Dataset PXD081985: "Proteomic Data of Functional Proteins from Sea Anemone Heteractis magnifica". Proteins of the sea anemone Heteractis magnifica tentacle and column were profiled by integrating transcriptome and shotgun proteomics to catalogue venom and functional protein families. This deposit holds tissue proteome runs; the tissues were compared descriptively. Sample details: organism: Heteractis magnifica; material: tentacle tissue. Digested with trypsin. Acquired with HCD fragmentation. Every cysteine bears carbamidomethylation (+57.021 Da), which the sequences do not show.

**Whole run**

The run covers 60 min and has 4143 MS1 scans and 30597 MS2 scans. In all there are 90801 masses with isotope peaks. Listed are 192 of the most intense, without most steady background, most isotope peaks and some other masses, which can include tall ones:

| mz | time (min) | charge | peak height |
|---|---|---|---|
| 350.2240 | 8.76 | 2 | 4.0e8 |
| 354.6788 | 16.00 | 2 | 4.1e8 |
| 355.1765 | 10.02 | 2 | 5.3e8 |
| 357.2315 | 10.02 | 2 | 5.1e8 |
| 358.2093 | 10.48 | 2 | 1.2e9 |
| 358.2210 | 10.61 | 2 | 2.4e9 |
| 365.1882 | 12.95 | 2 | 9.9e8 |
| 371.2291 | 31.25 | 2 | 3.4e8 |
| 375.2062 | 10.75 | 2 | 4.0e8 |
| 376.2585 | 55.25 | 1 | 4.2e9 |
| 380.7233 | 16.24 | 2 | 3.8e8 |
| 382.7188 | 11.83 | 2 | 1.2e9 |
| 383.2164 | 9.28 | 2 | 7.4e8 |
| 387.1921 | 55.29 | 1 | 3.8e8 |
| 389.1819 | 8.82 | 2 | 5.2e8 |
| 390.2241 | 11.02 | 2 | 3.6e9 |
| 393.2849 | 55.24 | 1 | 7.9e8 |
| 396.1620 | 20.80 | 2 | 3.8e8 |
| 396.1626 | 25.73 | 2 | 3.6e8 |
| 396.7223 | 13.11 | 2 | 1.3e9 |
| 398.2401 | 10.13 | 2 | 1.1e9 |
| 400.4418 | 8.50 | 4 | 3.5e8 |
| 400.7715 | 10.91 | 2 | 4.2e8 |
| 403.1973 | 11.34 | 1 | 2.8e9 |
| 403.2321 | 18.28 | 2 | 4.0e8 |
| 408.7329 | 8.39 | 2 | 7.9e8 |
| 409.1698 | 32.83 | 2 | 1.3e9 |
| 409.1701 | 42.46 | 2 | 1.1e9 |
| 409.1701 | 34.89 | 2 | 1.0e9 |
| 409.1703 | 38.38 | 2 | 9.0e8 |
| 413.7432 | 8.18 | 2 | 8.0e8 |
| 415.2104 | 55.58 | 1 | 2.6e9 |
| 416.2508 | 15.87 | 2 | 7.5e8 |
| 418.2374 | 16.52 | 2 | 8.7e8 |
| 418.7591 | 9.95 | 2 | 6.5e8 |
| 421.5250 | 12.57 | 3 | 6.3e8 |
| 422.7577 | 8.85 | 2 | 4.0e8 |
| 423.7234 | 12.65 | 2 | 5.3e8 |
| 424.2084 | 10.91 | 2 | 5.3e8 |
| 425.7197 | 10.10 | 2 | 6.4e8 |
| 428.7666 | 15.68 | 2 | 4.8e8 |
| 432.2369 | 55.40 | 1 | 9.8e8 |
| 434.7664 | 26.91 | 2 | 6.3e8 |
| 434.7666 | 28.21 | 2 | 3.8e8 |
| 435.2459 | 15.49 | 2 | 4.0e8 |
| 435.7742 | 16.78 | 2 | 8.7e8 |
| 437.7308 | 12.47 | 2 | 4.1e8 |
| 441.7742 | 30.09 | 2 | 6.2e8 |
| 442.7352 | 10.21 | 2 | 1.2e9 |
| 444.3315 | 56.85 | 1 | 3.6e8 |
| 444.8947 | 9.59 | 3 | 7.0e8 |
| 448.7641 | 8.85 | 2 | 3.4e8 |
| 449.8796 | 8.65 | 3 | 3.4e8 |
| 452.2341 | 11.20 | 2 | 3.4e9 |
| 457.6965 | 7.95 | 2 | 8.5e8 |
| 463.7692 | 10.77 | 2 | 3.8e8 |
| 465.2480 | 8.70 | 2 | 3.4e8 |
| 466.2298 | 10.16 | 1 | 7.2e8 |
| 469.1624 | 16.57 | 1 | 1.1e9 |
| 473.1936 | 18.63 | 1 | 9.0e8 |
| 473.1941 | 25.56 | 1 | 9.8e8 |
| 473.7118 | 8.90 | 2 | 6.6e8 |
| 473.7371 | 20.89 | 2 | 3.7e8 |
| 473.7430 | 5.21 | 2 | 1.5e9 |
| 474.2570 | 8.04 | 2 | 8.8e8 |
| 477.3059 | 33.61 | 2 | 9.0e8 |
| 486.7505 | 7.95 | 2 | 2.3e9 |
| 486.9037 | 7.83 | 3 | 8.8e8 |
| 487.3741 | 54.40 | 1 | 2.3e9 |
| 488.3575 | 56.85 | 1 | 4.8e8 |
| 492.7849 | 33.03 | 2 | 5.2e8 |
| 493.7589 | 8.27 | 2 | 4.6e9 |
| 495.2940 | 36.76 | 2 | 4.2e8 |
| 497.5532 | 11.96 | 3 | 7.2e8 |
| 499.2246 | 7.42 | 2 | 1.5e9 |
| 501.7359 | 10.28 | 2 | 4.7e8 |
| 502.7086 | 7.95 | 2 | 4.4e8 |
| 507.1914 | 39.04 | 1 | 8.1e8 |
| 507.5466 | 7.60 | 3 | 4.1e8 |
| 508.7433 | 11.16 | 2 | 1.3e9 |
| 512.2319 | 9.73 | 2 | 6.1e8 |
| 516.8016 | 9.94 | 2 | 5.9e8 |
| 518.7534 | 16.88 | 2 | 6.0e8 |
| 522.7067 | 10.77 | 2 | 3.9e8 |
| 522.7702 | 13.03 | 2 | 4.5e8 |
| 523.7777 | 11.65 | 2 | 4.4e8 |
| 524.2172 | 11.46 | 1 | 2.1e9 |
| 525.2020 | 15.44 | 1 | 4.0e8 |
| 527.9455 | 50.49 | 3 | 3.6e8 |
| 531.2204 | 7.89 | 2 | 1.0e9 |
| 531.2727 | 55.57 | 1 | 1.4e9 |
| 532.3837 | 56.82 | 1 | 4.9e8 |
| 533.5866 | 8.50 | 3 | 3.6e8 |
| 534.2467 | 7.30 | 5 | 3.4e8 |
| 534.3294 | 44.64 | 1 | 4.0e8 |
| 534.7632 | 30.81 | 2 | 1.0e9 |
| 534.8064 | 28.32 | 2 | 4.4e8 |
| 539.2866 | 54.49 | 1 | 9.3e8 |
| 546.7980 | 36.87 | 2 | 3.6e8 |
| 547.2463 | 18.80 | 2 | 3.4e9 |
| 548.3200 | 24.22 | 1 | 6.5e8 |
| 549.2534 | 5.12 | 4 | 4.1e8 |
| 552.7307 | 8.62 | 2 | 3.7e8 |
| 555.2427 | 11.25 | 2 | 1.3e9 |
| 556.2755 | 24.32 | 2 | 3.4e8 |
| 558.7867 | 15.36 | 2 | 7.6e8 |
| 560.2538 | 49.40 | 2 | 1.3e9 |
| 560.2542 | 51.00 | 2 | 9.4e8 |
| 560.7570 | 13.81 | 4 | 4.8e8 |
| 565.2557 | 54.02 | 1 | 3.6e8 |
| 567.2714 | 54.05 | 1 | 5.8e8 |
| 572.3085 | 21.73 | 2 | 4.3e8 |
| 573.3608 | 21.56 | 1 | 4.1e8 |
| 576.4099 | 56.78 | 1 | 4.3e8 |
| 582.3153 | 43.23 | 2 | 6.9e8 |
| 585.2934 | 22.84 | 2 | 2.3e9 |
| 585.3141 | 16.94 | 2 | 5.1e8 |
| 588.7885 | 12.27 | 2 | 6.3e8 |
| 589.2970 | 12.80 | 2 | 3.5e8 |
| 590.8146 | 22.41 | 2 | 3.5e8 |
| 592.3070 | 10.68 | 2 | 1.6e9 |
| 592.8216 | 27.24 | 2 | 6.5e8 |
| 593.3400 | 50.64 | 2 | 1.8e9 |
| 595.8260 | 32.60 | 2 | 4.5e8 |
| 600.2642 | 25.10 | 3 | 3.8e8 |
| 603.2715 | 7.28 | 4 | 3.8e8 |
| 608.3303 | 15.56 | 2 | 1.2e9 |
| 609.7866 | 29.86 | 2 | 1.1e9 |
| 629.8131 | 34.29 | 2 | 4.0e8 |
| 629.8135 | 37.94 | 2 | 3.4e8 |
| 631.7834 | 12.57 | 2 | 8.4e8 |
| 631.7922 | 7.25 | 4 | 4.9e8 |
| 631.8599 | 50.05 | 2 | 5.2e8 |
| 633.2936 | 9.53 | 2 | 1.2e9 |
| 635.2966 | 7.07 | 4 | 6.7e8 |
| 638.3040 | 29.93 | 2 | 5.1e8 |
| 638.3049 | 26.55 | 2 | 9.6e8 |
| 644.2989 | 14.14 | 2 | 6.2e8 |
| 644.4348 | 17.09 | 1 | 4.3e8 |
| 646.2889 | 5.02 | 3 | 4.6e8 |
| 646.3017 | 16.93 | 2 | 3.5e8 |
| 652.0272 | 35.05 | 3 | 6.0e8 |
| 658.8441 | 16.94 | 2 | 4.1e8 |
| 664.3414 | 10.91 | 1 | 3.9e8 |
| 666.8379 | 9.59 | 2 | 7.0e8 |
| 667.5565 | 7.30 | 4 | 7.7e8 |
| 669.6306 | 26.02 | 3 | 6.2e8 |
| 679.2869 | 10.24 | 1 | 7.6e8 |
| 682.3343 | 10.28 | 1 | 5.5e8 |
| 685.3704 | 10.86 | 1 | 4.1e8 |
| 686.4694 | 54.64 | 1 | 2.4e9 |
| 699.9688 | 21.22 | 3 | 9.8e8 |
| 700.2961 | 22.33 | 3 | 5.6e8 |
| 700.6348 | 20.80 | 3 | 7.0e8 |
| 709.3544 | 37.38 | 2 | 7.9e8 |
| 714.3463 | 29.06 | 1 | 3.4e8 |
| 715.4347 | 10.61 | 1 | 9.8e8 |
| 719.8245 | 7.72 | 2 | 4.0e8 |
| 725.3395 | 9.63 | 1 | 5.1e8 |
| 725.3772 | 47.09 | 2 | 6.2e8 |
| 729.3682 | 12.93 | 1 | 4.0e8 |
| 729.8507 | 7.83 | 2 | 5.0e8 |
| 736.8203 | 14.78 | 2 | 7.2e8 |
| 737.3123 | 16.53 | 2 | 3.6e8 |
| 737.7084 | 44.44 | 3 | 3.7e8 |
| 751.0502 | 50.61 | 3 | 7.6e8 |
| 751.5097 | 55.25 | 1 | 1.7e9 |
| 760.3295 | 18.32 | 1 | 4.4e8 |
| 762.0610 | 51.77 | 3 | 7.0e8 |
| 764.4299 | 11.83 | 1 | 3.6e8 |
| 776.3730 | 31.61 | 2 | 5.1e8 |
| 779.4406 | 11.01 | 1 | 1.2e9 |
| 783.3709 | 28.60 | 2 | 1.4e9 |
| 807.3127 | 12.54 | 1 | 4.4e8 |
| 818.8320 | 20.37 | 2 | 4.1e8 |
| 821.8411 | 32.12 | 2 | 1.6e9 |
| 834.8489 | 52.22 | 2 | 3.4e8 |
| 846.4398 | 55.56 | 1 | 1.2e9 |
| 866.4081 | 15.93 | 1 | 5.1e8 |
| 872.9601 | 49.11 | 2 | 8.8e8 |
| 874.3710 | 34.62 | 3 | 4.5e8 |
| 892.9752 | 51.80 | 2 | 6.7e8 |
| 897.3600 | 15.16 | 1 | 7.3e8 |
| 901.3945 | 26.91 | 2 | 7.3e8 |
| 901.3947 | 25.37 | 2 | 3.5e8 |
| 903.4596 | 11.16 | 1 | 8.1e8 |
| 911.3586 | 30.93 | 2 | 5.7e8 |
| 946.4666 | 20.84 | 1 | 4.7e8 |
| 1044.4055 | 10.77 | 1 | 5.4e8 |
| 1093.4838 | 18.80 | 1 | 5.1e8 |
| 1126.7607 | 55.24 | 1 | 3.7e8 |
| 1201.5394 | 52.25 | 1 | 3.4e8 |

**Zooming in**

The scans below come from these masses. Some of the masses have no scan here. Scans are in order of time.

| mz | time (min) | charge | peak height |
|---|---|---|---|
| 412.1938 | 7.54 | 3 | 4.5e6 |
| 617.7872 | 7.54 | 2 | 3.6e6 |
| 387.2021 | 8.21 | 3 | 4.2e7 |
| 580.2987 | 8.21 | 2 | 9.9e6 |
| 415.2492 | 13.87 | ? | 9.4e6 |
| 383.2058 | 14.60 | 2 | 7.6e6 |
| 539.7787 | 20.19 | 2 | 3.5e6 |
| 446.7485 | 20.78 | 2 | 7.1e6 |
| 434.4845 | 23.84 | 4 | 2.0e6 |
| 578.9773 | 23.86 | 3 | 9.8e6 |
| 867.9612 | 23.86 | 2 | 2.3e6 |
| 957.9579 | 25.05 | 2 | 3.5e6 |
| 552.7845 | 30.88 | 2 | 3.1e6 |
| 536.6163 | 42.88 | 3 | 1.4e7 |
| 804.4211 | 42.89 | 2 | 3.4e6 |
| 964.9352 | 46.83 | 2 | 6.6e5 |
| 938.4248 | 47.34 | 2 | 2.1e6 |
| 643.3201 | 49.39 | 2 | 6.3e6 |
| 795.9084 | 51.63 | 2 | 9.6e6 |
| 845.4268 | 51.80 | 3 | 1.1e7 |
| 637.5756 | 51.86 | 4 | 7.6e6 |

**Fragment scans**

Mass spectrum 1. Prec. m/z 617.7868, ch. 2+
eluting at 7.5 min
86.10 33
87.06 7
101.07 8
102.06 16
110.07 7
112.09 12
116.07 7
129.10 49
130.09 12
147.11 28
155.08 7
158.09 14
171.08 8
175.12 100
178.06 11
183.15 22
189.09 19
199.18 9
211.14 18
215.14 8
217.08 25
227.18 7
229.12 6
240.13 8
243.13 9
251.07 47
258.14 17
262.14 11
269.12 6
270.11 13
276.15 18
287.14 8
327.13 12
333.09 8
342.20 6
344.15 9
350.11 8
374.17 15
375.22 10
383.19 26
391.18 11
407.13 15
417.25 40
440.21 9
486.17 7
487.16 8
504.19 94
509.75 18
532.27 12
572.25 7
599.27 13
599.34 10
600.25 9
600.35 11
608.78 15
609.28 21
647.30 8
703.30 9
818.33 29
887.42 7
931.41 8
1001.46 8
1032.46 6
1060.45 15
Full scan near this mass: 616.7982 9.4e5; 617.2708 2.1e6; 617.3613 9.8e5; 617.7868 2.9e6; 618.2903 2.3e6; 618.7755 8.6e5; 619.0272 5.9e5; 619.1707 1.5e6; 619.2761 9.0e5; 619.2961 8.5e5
Match: SENTRDDLER (0.99)
Ion assignments:
mz,ion
86.10,immonium L/I
87.06,immonium N
102.06,immonium E
112.09,immonium R-NH3
158.09,y1-NH3
175.12,y1
189.09,a2
217.08,b2
287.14,y2-NH3
417.25,y3
509.75,y8^2
532.27,y4
608.78,p-H2O^2
609.28,p-H2O^2 M+1
647.30,y5
703.30,b6
818.33,b7
887.42,y7-NH3
931.41,b8
1001.46,y8-NH3
1032.46,a9
1060.45,b9

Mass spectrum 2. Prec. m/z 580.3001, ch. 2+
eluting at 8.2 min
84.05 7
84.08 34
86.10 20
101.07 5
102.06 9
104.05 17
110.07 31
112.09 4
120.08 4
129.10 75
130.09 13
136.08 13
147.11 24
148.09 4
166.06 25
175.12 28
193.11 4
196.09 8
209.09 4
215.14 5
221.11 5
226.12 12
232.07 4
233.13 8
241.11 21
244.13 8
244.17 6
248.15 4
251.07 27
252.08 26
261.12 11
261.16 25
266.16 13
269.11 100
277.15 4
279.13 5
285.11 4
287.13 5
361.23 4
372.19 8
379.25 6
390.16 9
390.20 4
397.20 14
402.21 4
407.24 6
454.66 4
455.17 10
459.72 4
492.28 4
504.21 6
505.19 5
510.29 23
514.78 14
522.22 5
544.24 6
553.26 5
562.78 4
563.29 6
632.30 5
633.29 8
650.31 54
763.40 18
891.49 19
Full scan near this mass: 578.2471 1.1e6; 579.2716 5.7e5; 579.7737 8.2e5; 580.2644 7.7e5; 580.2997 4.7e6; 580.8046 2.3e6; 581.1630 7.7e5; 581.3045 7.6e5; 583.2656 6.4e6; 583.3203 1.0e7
Match: MHKIPYENK (0.99)
Ion assignments:
mz,ion
84.05,immonium E-H2O
84.08,immonium K-NH3
86.10,immonium L/I
102.06,immonium E
104.05,immonium M
110.07,immonium H
129.10,y1-H2O
130.09,y1-NH3
136.08,immonium Y
147.11,y1
233.13,internal PY-CO
241.11,a2
244.13,y2-NH3
261.12,internal PY
261.16,y2
266.16,internal HK
269.11,b2
372.19,y3-H2O
379.25,internal HKI
397.20,b3
492.28,b4-H2O
504.21,internal PYEN
510.29,b4
514.78,y8^2
553.26,y4
632.30,y5-H2O
633.29,y5-NH3
650.31,y5
763.40,y6
891.49,y7

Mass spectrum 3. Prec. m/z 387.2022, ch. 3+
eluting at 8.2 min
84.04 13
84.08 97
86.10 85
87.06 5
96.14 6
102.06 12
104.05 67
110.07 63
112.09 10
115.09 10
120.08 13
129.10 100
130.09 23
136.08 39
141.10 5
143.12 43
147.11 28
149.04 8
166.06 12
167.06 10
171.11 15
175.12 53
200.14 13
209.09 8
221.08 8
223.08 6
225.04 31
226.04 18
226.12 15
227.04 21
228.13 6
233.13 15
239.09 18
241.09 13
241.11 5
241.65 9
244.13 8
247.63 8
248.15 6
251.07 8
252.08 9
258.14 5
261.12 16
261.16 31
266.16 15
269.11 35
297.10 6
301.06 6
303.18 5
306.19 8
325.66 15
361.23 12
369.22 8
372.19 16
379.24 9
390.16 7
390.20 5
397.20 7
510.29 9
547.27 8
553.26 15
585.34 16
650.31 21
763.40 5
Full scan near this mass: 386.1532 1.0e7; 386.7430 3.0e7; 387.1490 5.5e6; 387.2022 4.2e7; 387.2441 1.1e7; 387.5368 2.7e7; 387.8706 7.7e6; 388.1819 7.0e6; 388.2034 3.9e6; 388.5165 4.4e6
Same neutral mass as scan 2, in a different charge state and at about the same time. Recurring here: scan 2's b2, b3, b4, y1, y2, y4, y5 and y6.
Match: MHKIPYENK (0.99)
Ion assignments:
mz,ion
84.04,immonium E-H2O
84.08,immonium K-NH3
86.10,immonium L/I
87.06,immonium N
102.06,immonium E
104.05,immonium M
110.07,immonium H
129.10,y1-H2O
130.09,y1-NH3
136.08,immonium Y
147.11,y1
241.11,a2
244.13,y2-NH3
261.16,y2
269.11,b2
325.66,y5^2
372.19,y3-H2O
379.24,internal HKI
390.16,internal PYE
390.20,y3
397.20,b3
510.29,b4
553.26,y4
650.31,y5
763.40,y6

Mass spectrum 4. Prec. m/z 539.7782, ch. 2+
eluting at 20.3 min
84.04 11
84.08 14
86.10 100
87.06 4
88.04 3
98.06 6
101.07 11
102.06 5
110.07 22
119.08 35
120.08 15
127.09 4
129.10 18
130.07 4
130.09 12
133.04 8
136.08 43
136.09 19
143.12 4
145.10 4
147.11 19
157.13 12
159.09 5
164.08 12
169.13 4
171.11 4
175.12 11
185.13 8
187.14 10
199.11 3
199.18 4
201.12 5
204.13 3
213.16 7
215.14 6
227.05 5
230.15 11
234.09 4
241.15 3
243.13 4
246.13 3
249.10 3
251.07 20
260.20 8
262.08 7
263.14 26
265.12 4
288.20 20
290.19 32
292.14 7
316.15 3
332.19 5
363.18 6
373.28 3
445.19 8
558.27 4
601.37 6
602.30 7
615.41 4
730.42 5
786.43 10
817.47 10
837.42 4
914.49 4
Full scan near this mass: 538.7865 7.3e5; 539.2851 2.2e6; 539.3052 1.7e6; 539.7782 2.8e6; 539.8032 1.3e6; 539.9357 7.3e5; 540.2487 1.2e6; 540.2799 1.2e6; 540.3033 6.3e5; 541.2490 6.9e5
Match: TCSDLEIIK (0.99)
Ion assignments:
mz,ion
84.04,immonium E-H2O
84.08,immonium K-NH3
86.10,immonium L/I
88.04,immonium D
102.06,immonium E
129.10,y1-H2O
130.09,y1-NH3
133.04,immonium C(cam)
147.11,y1
234.09,a2
260.20,y2
262.08,b2
316.15,internal SDL
373.28,y3
445.19,internal SDLE
615.41,y5
730.42,y6
817.47,y7

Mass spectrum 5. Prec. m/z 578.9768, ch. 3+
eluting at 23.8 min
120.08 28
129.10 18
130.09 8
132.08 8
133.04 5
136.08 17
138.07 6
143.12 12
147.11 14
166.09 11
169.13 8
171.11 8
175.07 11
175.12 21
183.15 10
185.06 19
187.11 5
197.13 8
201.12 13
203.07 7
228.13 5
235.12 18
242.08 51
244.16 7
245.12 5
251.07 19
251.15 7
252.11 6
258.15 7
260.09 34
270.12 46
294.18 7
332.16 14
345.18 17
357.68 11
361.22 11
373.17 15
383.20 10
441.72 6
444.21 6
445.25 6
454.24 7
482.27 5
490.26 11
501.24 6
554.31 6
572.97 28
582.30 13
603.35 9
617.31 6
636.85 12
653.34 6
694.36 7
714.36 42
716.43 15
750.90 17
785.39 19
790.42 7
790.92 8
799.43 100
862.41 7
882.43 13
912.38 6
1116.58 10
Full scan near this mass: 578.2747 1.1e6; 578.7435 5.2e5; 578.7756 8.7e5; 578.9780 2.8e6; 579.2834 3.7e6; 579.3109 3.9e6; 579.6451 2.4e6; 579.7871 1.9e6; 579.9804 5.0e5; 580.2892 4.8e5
Match: HPLDRPSTDLLEVSR (0.99)
Ion assignments:
mz,ion
175.12,y1
235.12,b2
245.12,y2-NH3
361.22,y3
482.27,internal PLDR
490.26,y4
501.24,b9-H2O^2
572.97,p-H2O^3
603.35,y5
636.85,y11^2
694.36,y12^2
716.43,y6
750.90,y13^2
790.42,y14-H2O^2
790.92,y14-NH3^2
799.43,y14^2
1116.58,y10

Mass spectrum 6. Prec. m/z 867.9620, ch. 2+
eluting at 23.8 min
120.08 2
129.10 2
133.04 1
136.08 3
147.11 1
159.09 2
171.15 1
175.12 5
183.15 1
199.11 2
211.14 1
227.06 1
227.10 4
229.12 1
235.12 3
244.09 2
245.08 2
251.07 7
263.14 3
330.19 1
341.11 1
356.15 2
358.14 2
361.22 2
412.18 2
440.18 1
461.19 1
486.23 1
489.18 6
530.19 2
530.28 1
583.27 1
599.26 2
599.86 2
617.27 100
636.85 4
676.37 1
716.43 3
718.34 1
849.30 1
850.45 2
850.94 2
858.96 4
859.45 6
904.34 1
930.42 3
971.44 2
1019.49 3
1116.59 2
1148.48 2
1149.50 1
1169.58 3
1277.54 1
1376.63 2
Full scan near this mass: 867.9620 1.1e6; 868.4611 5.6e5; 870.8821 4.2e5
The same neutral mass as scan 5, at another charge and at about the same time. Recurring here: that scan's b2, y1, y3, y6, y10 and y11^2.
Match: HPLDRPSTDLLEVSR (0.90)
Ion assignments:
mz,ion
175.12,y1
235.12,b2
330.19,b3-H2O
361.22,y3
636.85,y11^2
716.43,y6
858.96,p-H2O^2
859.45,p-NH3^2
1019.49,b9
1116.59,y10

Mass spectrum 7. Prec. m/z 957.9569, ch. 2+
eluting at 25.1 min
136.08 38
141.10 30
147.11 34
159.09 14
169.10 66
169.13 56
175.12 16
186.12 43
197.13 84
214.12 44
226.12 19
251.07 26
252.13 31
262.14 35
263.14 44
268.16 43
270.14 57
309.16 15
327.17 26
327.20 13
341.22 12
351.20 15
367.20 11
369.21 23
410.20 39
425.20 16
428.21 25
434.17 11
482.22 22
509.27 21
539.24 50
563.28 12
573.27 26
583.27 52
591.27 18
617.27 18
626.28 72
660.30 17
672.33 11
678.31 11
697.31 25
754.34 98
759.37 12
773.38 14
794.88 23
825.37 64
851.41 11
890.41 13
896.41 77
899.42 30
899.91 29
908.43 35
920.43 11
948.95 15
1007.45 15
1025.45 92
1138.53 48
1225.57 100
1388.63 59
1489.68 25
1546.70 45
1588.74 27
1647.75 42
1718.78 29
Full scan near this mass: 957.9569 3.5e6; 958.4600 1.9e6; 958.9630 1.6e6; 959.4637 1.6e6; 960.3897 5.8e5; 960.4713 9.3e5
Match: not identified

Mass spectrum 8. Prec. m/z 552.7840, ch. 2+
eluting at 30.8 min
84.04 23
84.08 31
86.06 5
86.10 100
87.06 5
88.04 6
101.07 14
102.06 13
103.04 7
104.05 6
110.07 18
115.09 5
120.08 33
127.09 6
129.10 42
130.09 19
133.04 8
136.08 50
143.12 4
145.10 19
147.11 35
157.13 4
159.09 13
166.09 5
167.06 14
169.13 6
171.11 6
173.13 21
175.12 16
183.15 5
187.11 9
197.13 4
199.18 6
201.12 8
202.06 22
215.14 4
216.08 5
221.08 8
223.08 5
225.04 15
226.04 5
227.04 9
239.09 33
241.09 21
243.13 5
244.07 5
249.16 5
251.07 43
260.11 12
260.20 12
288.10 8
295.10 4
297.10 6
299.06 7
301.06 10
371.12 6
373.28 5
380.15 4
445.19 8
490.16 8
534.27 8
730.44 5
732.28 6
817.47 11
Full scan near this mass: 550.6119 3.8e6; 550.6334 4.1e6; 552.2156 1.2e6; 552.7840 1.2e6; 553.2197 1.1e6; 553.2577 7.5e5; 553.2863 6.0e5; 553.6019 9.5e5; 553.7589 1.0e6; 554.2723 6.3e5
Relative to scan 4, the neutral mass is about 26.01 Da heavier. The peaks in common include that scan's y1, y2, y3, y6 and y7. Shifted by that mass: scan 4's b2 to 288.10.
Match: [Delta:H(2)C(2)]-TCSDLEIIK (0.90)
Ion assignments:
mz,ion
84.04,immonium E-H2O
84.08,immonium K-NH3
86.10,immonium L/I
88.04,immonium D
102.06,immonium E
129.10,y1-H2O
130.09,y1-NH3
133.04,immonium C(cam)
147.11,y1
260.11,a2
260.20,y2
288.10,b2
373.28,y3
445.19,internal SDLE
490.16,b4
730.44,y6
732.28,b6
817.47,y7

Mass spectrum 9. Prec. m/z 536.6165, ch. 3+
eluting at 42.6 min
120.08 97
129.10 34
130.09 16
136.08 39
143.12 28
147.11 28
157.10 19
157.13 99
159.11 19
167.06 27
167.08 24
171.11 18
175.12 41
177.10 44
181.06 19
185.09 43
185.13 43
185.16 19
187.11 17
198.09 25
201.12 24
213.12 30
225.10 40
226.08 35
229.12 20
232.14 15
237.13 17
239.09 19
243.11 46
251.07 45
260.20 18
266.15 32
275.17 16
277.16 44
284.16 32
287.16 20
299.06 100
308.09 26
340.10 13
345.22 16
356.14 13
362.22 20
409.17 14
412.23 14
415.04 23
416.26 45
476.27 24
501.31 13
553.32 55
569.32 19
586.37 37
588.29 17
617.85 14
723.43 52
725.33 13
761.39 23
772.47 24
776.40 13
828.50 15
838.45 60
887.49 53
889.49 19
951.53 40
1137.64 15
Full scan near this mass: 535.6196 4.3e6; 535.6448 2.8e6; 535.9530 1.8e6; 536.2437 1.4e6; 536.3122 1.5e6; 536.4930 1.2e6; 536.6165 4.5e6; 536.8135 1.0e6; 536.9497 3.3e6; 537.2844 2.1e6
Match: QNMPSVIDGIHALGR (0.99)
Ion assignments:
mz,ion
175.12,y1
225.10,b2-H2O
226.08,b2-NH3
232.14,y2
243.11,b2
266.15,internal PSV-H2O
277.16,y5^2
284.16,internal PSV
345.22,y3
356.14,b3-H2O
362.22,y7^2
412.23,y12^3
416.26,y4
476.27,y9^2
553.32,y5
569.32,y11^2
617.85,y12^2
723.43,y7
838.45,y8
951.53,y9
1137.64,y11

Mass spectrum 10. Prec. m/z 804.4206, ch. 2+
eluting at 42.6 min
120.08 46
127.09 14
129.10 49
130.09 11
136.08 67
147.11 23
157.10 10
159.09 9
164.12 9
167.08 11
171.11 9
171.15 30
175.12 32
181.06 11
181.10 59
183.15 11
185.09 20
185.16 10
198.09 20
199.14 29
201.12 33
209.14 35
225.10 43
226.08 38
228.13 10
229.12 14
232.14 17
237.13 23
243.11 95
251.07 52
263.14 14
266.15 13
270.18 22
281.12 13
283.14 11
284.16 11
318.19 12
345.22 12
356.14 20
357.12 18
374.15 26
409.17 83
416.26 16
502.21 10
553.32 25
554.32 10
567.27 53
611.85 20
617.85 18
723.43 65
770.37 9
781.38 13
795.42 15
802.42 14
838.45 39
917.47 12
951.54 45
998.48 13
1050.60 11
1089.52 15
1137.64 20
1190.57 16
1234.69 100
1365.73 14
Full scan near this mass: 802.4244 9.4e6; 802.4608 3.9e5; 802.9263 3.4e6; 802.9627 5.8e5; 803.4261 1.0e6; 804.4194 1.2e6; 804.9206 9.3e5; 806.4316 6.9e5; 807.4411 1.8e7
The same neutral mass as scan 9, at another charge and at about the same time. Shared peaks include that scan's y3, y4, y5, y7, y8, y9, y11 and y12^2.
Match: QNMPSVIDGIHALGR (0.99)
Ion assignments:
mz,ion
157.10,internal PS-CO
167.08,internal PS-H2O
171.11,internal GI
175.12,y1
185.09,internal PS
201.12,internal ID-CO
225.10,b2-H2O
226.08,b2-NH3
229.12,internal ID
232.14,y2
243.11,b2
266.15,internal PSV-H2O
284.16,internal PSV
345.22,y3
356.14,b3-H2O
357.12,b3-NH3
374.15,b3
416.26,y4
553.32,y5
617.85,y12^2
723.43,y7
795.42,p-H2O^2
838.45,y8
951.54,y9
1050.60,y10
1137.64,y11
1234.69,y12
1365.73,y13

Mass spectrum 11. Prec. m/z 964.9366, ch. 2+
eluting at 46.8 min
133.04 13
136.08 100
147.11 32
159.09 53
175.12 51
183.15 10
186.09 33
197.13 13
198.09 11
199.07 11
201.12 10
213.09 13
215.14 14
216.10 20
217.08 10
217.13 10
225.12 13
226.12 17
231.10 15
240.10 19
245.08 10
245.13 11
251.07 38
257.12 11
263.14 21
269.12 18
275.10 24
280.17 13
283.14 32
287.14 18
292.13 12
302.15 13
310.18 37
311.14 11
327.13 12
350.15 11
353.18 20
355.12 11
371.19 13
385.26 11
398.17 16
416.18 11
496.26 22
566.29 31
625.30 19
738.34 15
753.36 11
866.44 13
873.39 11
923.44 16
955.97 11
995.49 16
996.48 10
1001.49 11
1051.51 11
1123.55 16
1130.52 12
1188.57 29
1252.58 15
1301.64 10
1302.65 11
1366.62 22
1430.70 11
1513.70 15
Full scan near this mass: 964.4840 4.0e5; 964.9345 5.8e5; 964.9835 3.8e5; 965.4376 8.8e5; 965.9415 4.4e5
Match: ANTEFNEQELQEWYK (0.99)
Ion assignments:
mz,ion
136.08,immonium Y
147.11,y1
159.09,immonium W
186.09,b2
269.12,b3-H2O
287.14,b3
310.18,y2
353.18,internal QEL-H2O
371.19,internal QEL
398.17,b4-H2O
416.18,b4
496.26,y3
625.30,y4
753.36,y5
866.44,y6
995.49,y7
1123.55,y8
1252.58,y9
1366.62,y10
1513.70,y11

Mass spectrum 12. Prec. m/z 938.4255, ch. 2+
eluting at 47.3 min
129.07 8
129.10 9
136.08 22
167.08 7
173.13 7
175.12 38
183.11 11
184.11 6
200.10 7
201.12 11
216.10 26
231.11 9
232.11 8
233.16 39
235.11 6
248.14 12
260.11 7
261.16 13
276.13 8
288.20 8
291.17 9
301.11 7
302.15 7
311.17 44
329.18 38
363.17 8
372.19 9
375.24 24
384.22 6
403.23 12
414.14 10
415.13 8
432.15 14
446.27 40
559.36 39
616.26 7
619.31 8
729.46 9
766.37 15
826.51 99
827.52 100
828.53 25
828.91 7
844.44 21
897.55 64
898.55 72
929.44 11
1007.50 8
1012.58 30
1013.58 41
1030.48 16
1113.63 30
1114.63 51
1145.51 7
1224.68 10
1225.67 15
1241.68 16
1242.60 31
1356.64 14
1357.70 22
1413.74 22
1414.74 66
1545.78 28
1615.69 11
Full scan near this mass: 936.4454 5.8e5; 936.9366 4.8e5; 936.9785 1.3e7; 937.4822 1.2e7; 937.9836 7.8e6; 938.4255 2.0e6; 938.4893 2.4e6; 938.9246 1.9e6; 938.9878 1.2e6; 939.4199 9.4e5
Match: FIGSDNPDTYFTDVER (0.90)
Ion assignments:
mz,ion
136.08,immonium Y
175.12,y1
233.16,a2
261.16,b2
403.23,y3
619.31,y5
766.37,y6
929.44,y7
1030.48,y8
1145.51,y9
1615.69,y14

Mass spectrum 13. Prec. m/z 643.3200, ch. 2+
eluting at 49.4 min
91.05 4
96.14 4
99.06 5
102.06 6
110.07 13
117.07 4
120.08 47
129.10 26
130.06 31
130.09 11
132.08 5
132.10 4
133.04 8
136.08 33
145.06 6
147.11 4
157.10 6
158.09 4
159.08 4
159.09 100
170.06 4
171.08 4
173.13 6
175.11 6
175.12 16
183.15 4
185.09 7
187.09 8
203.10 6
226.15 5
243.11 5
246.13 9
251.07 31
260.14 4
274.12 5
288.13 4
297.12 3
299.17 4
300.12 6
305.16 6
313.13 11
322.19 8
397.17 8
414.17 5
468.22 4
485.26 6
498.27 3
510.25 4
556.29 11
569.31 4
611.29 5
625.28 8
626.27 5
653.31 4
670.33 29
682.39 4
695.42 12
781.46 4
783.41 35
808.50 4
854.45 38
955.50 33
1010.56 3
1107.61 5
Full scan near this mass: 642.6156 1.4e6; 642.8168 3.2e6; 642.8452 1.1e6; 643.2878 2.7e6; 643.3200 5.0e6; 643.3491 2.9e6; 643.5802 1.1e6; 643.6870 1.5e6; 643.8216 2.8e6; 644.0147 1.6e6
Match: GSWTALNAYFR (0.99)
Ion assignments:
mz,ion
117.07,a2
120.08,immonium F
136.08,immonium Y
145.06,b2
158.09,y1-NH3
159.09,immonium W
175.12,y1
260.14,internal WT-CO
274.12,internal SW
288.13,internal WT
299.17,internal ALN
305.16,y2-NH3
313.13,b3-H2O
322.19,y2
414.17,b4-H2O
468.22,y3-NH3
556.29,y4
653.31,y5-NH3
670.33,y5
783.41,y6
854.45,y7
955.50,y8

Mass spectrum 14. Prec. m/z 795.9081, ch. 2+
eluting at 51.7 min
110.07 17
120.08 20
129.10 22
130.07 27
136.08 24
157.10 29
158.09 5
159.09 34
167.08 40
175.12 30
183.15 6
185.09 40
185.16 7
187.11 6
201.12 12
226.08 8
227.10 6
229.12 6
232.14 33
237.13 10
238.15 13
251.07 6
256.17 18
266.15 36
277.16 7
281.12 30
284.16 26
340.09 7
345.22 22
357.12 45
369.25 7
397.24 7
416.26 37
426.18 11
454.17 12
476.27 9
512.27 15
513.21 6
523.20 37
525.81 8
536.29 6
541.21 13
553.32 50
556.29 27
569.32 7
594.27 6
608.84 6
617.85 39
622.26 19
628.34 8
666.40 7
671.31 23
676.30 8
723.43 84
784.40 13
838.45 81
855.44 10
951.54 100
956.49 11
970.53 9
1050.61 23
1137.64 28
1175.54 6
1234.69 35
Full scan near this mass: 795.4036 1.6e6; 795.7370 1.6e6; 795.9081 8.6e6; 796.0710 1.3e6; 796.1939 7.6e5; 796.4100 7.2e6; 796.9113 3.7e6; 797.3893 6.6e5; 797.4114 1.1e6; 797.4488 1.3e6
Compared with scan 10, this peptide measures about 17.03 Da lighter. Recurring here: scan 10's y5, y7, y8, y9, y10, y11, y12 and y12^2. Moved by the same mass: scan 10's b2 to 226.08, b3 to 357.12.
Match: [Gln->pyro-Glu]-QNMPSVIDGIHALGR (0.99)
Ion assignments:
mz,ion
110.07,immonium H
157.10,internal PS-CO
158.09,y1-NH3
167.08,internal PS-H2O
175.12,y1
185.09,internal PS
187.11,internal SV
201.12,internal ID-CO
226.08,b2
229.12,internal ID
232.14,y2
266.15,internal PSV-H2O
284.16,internal PSV
340.09,b3-NH3
345.22,y3
357.12,b3
397.24,internal PSVI
416.26,y4
426.18,a4
454.17,b4
476.27,y9^2
512.27,internal PSVID
513.21,a5
523.20,b5-H2O
525.81,y10^2
536.29,y5-NH3
541.21,b5
553.32,y5
608.84,y12-H2O^2
617.85,y12^2
622.26,b6-H2O
666.40,y6
723.43,y7
838.45,y8
951.54,y9
1050.61,y10
1137.64,y11
1175.54,b11
1234.69,y12

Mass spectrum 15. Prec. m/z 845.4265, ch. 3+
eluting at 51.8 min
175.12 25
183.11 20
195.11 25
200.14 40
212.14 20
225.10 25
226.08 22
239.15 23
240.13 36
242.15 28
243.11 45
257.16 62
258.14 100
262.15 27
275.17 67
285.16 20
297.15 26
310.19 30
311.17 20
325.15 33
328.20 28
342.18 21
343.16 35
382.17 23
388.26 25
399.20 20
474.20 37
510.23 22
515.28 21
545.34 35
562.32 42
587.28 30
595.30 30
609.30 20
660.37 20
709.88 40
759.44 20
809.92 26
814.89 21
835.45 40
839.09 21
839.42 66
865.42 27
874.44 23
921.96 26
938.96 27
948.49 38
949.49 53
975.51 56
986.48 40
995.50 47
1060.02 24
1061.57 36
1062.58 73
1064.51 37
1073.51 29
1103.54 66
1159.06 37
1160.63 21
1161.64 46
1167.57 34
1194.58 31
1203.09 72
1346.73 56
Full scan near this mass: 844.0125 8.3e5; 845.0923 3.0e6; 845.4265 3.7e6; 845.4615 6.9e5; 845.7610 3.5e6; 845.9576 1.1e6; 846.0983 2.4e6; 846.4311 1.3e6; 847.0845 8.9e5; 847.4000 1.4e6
Match: KSQAELEEAEERVETLESSLQK with an M+1 precursor (0.99)
Ion assignments:
mz,ion
257.16,y2-H2O
258.14,y2-NH3
275.17,y2
388.26,y3
562.32,y5
709.88,y12^2
809.92,y14^2
814.89,b14^2
839.09,p-H2O^3
839.42,p-NH3^3
865.42,b15^2
874.44,y15^2
921.96,b16^2
938.96,y16^2
986.48,b9
995.50,y17^2
1060.02,y18^2
1064.51,b19-H2O^2
1073.51,b19^2
1194.58,y21-NH3^2
1203.09,y21^2

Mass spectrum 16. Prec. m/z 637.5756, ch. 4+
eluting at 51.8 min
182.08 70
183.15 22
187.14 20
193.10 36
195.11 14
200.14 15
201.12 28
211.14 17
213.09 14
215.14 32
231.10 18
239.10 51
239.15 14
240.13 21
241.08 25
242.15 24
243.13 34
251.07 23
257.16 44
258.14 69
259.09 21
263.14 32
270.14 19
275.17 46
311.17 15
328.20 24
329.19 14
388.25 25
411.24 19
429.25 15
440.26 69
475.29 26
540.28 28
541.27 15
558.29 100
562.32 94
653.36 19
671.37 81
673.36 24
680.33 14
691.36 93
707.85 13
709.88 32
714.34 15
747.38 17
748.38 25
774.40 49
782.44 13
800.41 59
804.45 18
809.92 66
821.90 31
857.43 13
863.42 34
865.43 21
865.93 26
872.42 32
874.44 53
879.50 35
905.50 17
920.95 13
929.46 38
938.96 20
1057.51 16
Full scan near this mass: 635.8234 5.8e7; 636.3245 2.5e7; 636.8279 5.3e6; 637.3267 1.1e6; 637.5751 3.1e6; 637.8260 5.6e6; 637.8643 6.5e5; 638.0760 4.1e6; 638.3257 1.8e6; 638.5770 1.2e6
Match: K[Methyl]SQAELEEAEERVETLESSLQK (0.65); or KSQAE[Methyl]LEEAEERVETLESSLQK (0.20)
The site of the modification is ambiguous.
Ion assignments (top candidate):
mz,ion
187.14,internal TL-CO
201.12,internal SL
213.09,internal ET-H2O
215.14,internal TL
231.10,internal ET
241.08,internal EE-H2O
242.15,internal LQ
243.13,internal EL
257.16,y2-H2O
258.14,y2-NH3
259.09,internal EE
275.17,y2
388.25,y3
411.24,b4-H2O
429.25,b4
475.29,y4
540.28,y14^3
558.29,b5
562.32,y5
653.36,b6-H2O
671.37,b6
673.36,y6-H2O
691.36,y6
707.85,b12^2
709.88,y12^2
748.38,b13-H2O^2
774.40,y13^2
800.41,b7
804.45,y7
809.92,y14^2
821.90,b14^2
863.42,b15-H2O^2
865.43,y15-H2O^2
865.93,y15-NH3^2
872.42,b15^2
874.44,y15^2
905.50,y8
929.46,b8
938.96,y16^2

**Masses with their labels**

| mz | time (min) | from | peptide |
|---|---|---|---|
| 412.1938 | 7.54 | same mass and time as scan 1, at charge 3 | SENTRDDLER |
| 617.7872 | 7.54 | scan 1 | SENTRDDLER |
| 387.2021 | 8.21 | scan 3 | MHKIPYENK |
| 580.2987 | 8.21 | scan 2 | MHKIPYENK |
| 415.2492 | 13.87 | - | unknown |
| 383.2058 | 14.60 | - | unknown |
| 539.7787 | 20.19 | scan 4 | TCSDLEIIK |
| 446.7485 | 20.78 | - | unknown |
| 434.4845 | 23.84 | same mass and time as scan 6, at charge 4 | HPLDRPSTDLLEVSR |
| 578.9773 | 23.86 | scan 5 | HPLDRPSTDLLEVSR |
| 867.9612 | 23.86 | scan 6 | HPLDRPSTDLLEVSR |
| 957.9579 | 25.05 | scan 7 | unknown |
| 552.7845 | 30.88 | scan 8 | [Delta:H(2)C(2)]-TCSDLEIIK |
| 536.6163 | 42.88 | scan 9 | QNMPSVIDGIHALGR |
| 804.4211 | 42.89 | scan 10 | QNMPSVIDGIHALGR |
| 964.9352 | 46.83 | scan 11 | ANTEFNEQELQEWYK |
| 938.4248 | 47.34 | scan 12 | FIGSDNPDTYFTDVER |
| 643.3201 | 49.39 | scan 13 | GSWTALNAYFR |
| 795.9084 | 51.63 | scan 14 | [Gln->pyro-Glu]-QNMPSVIDGIHALGR |
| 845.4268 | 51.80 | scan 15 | KSQAELEEAEERVETLESSLQK with an M+1 precursor |
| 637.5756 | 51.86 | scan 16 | K[Methyl]SQAELEEAEERVETLESSLQK (site uncertain) |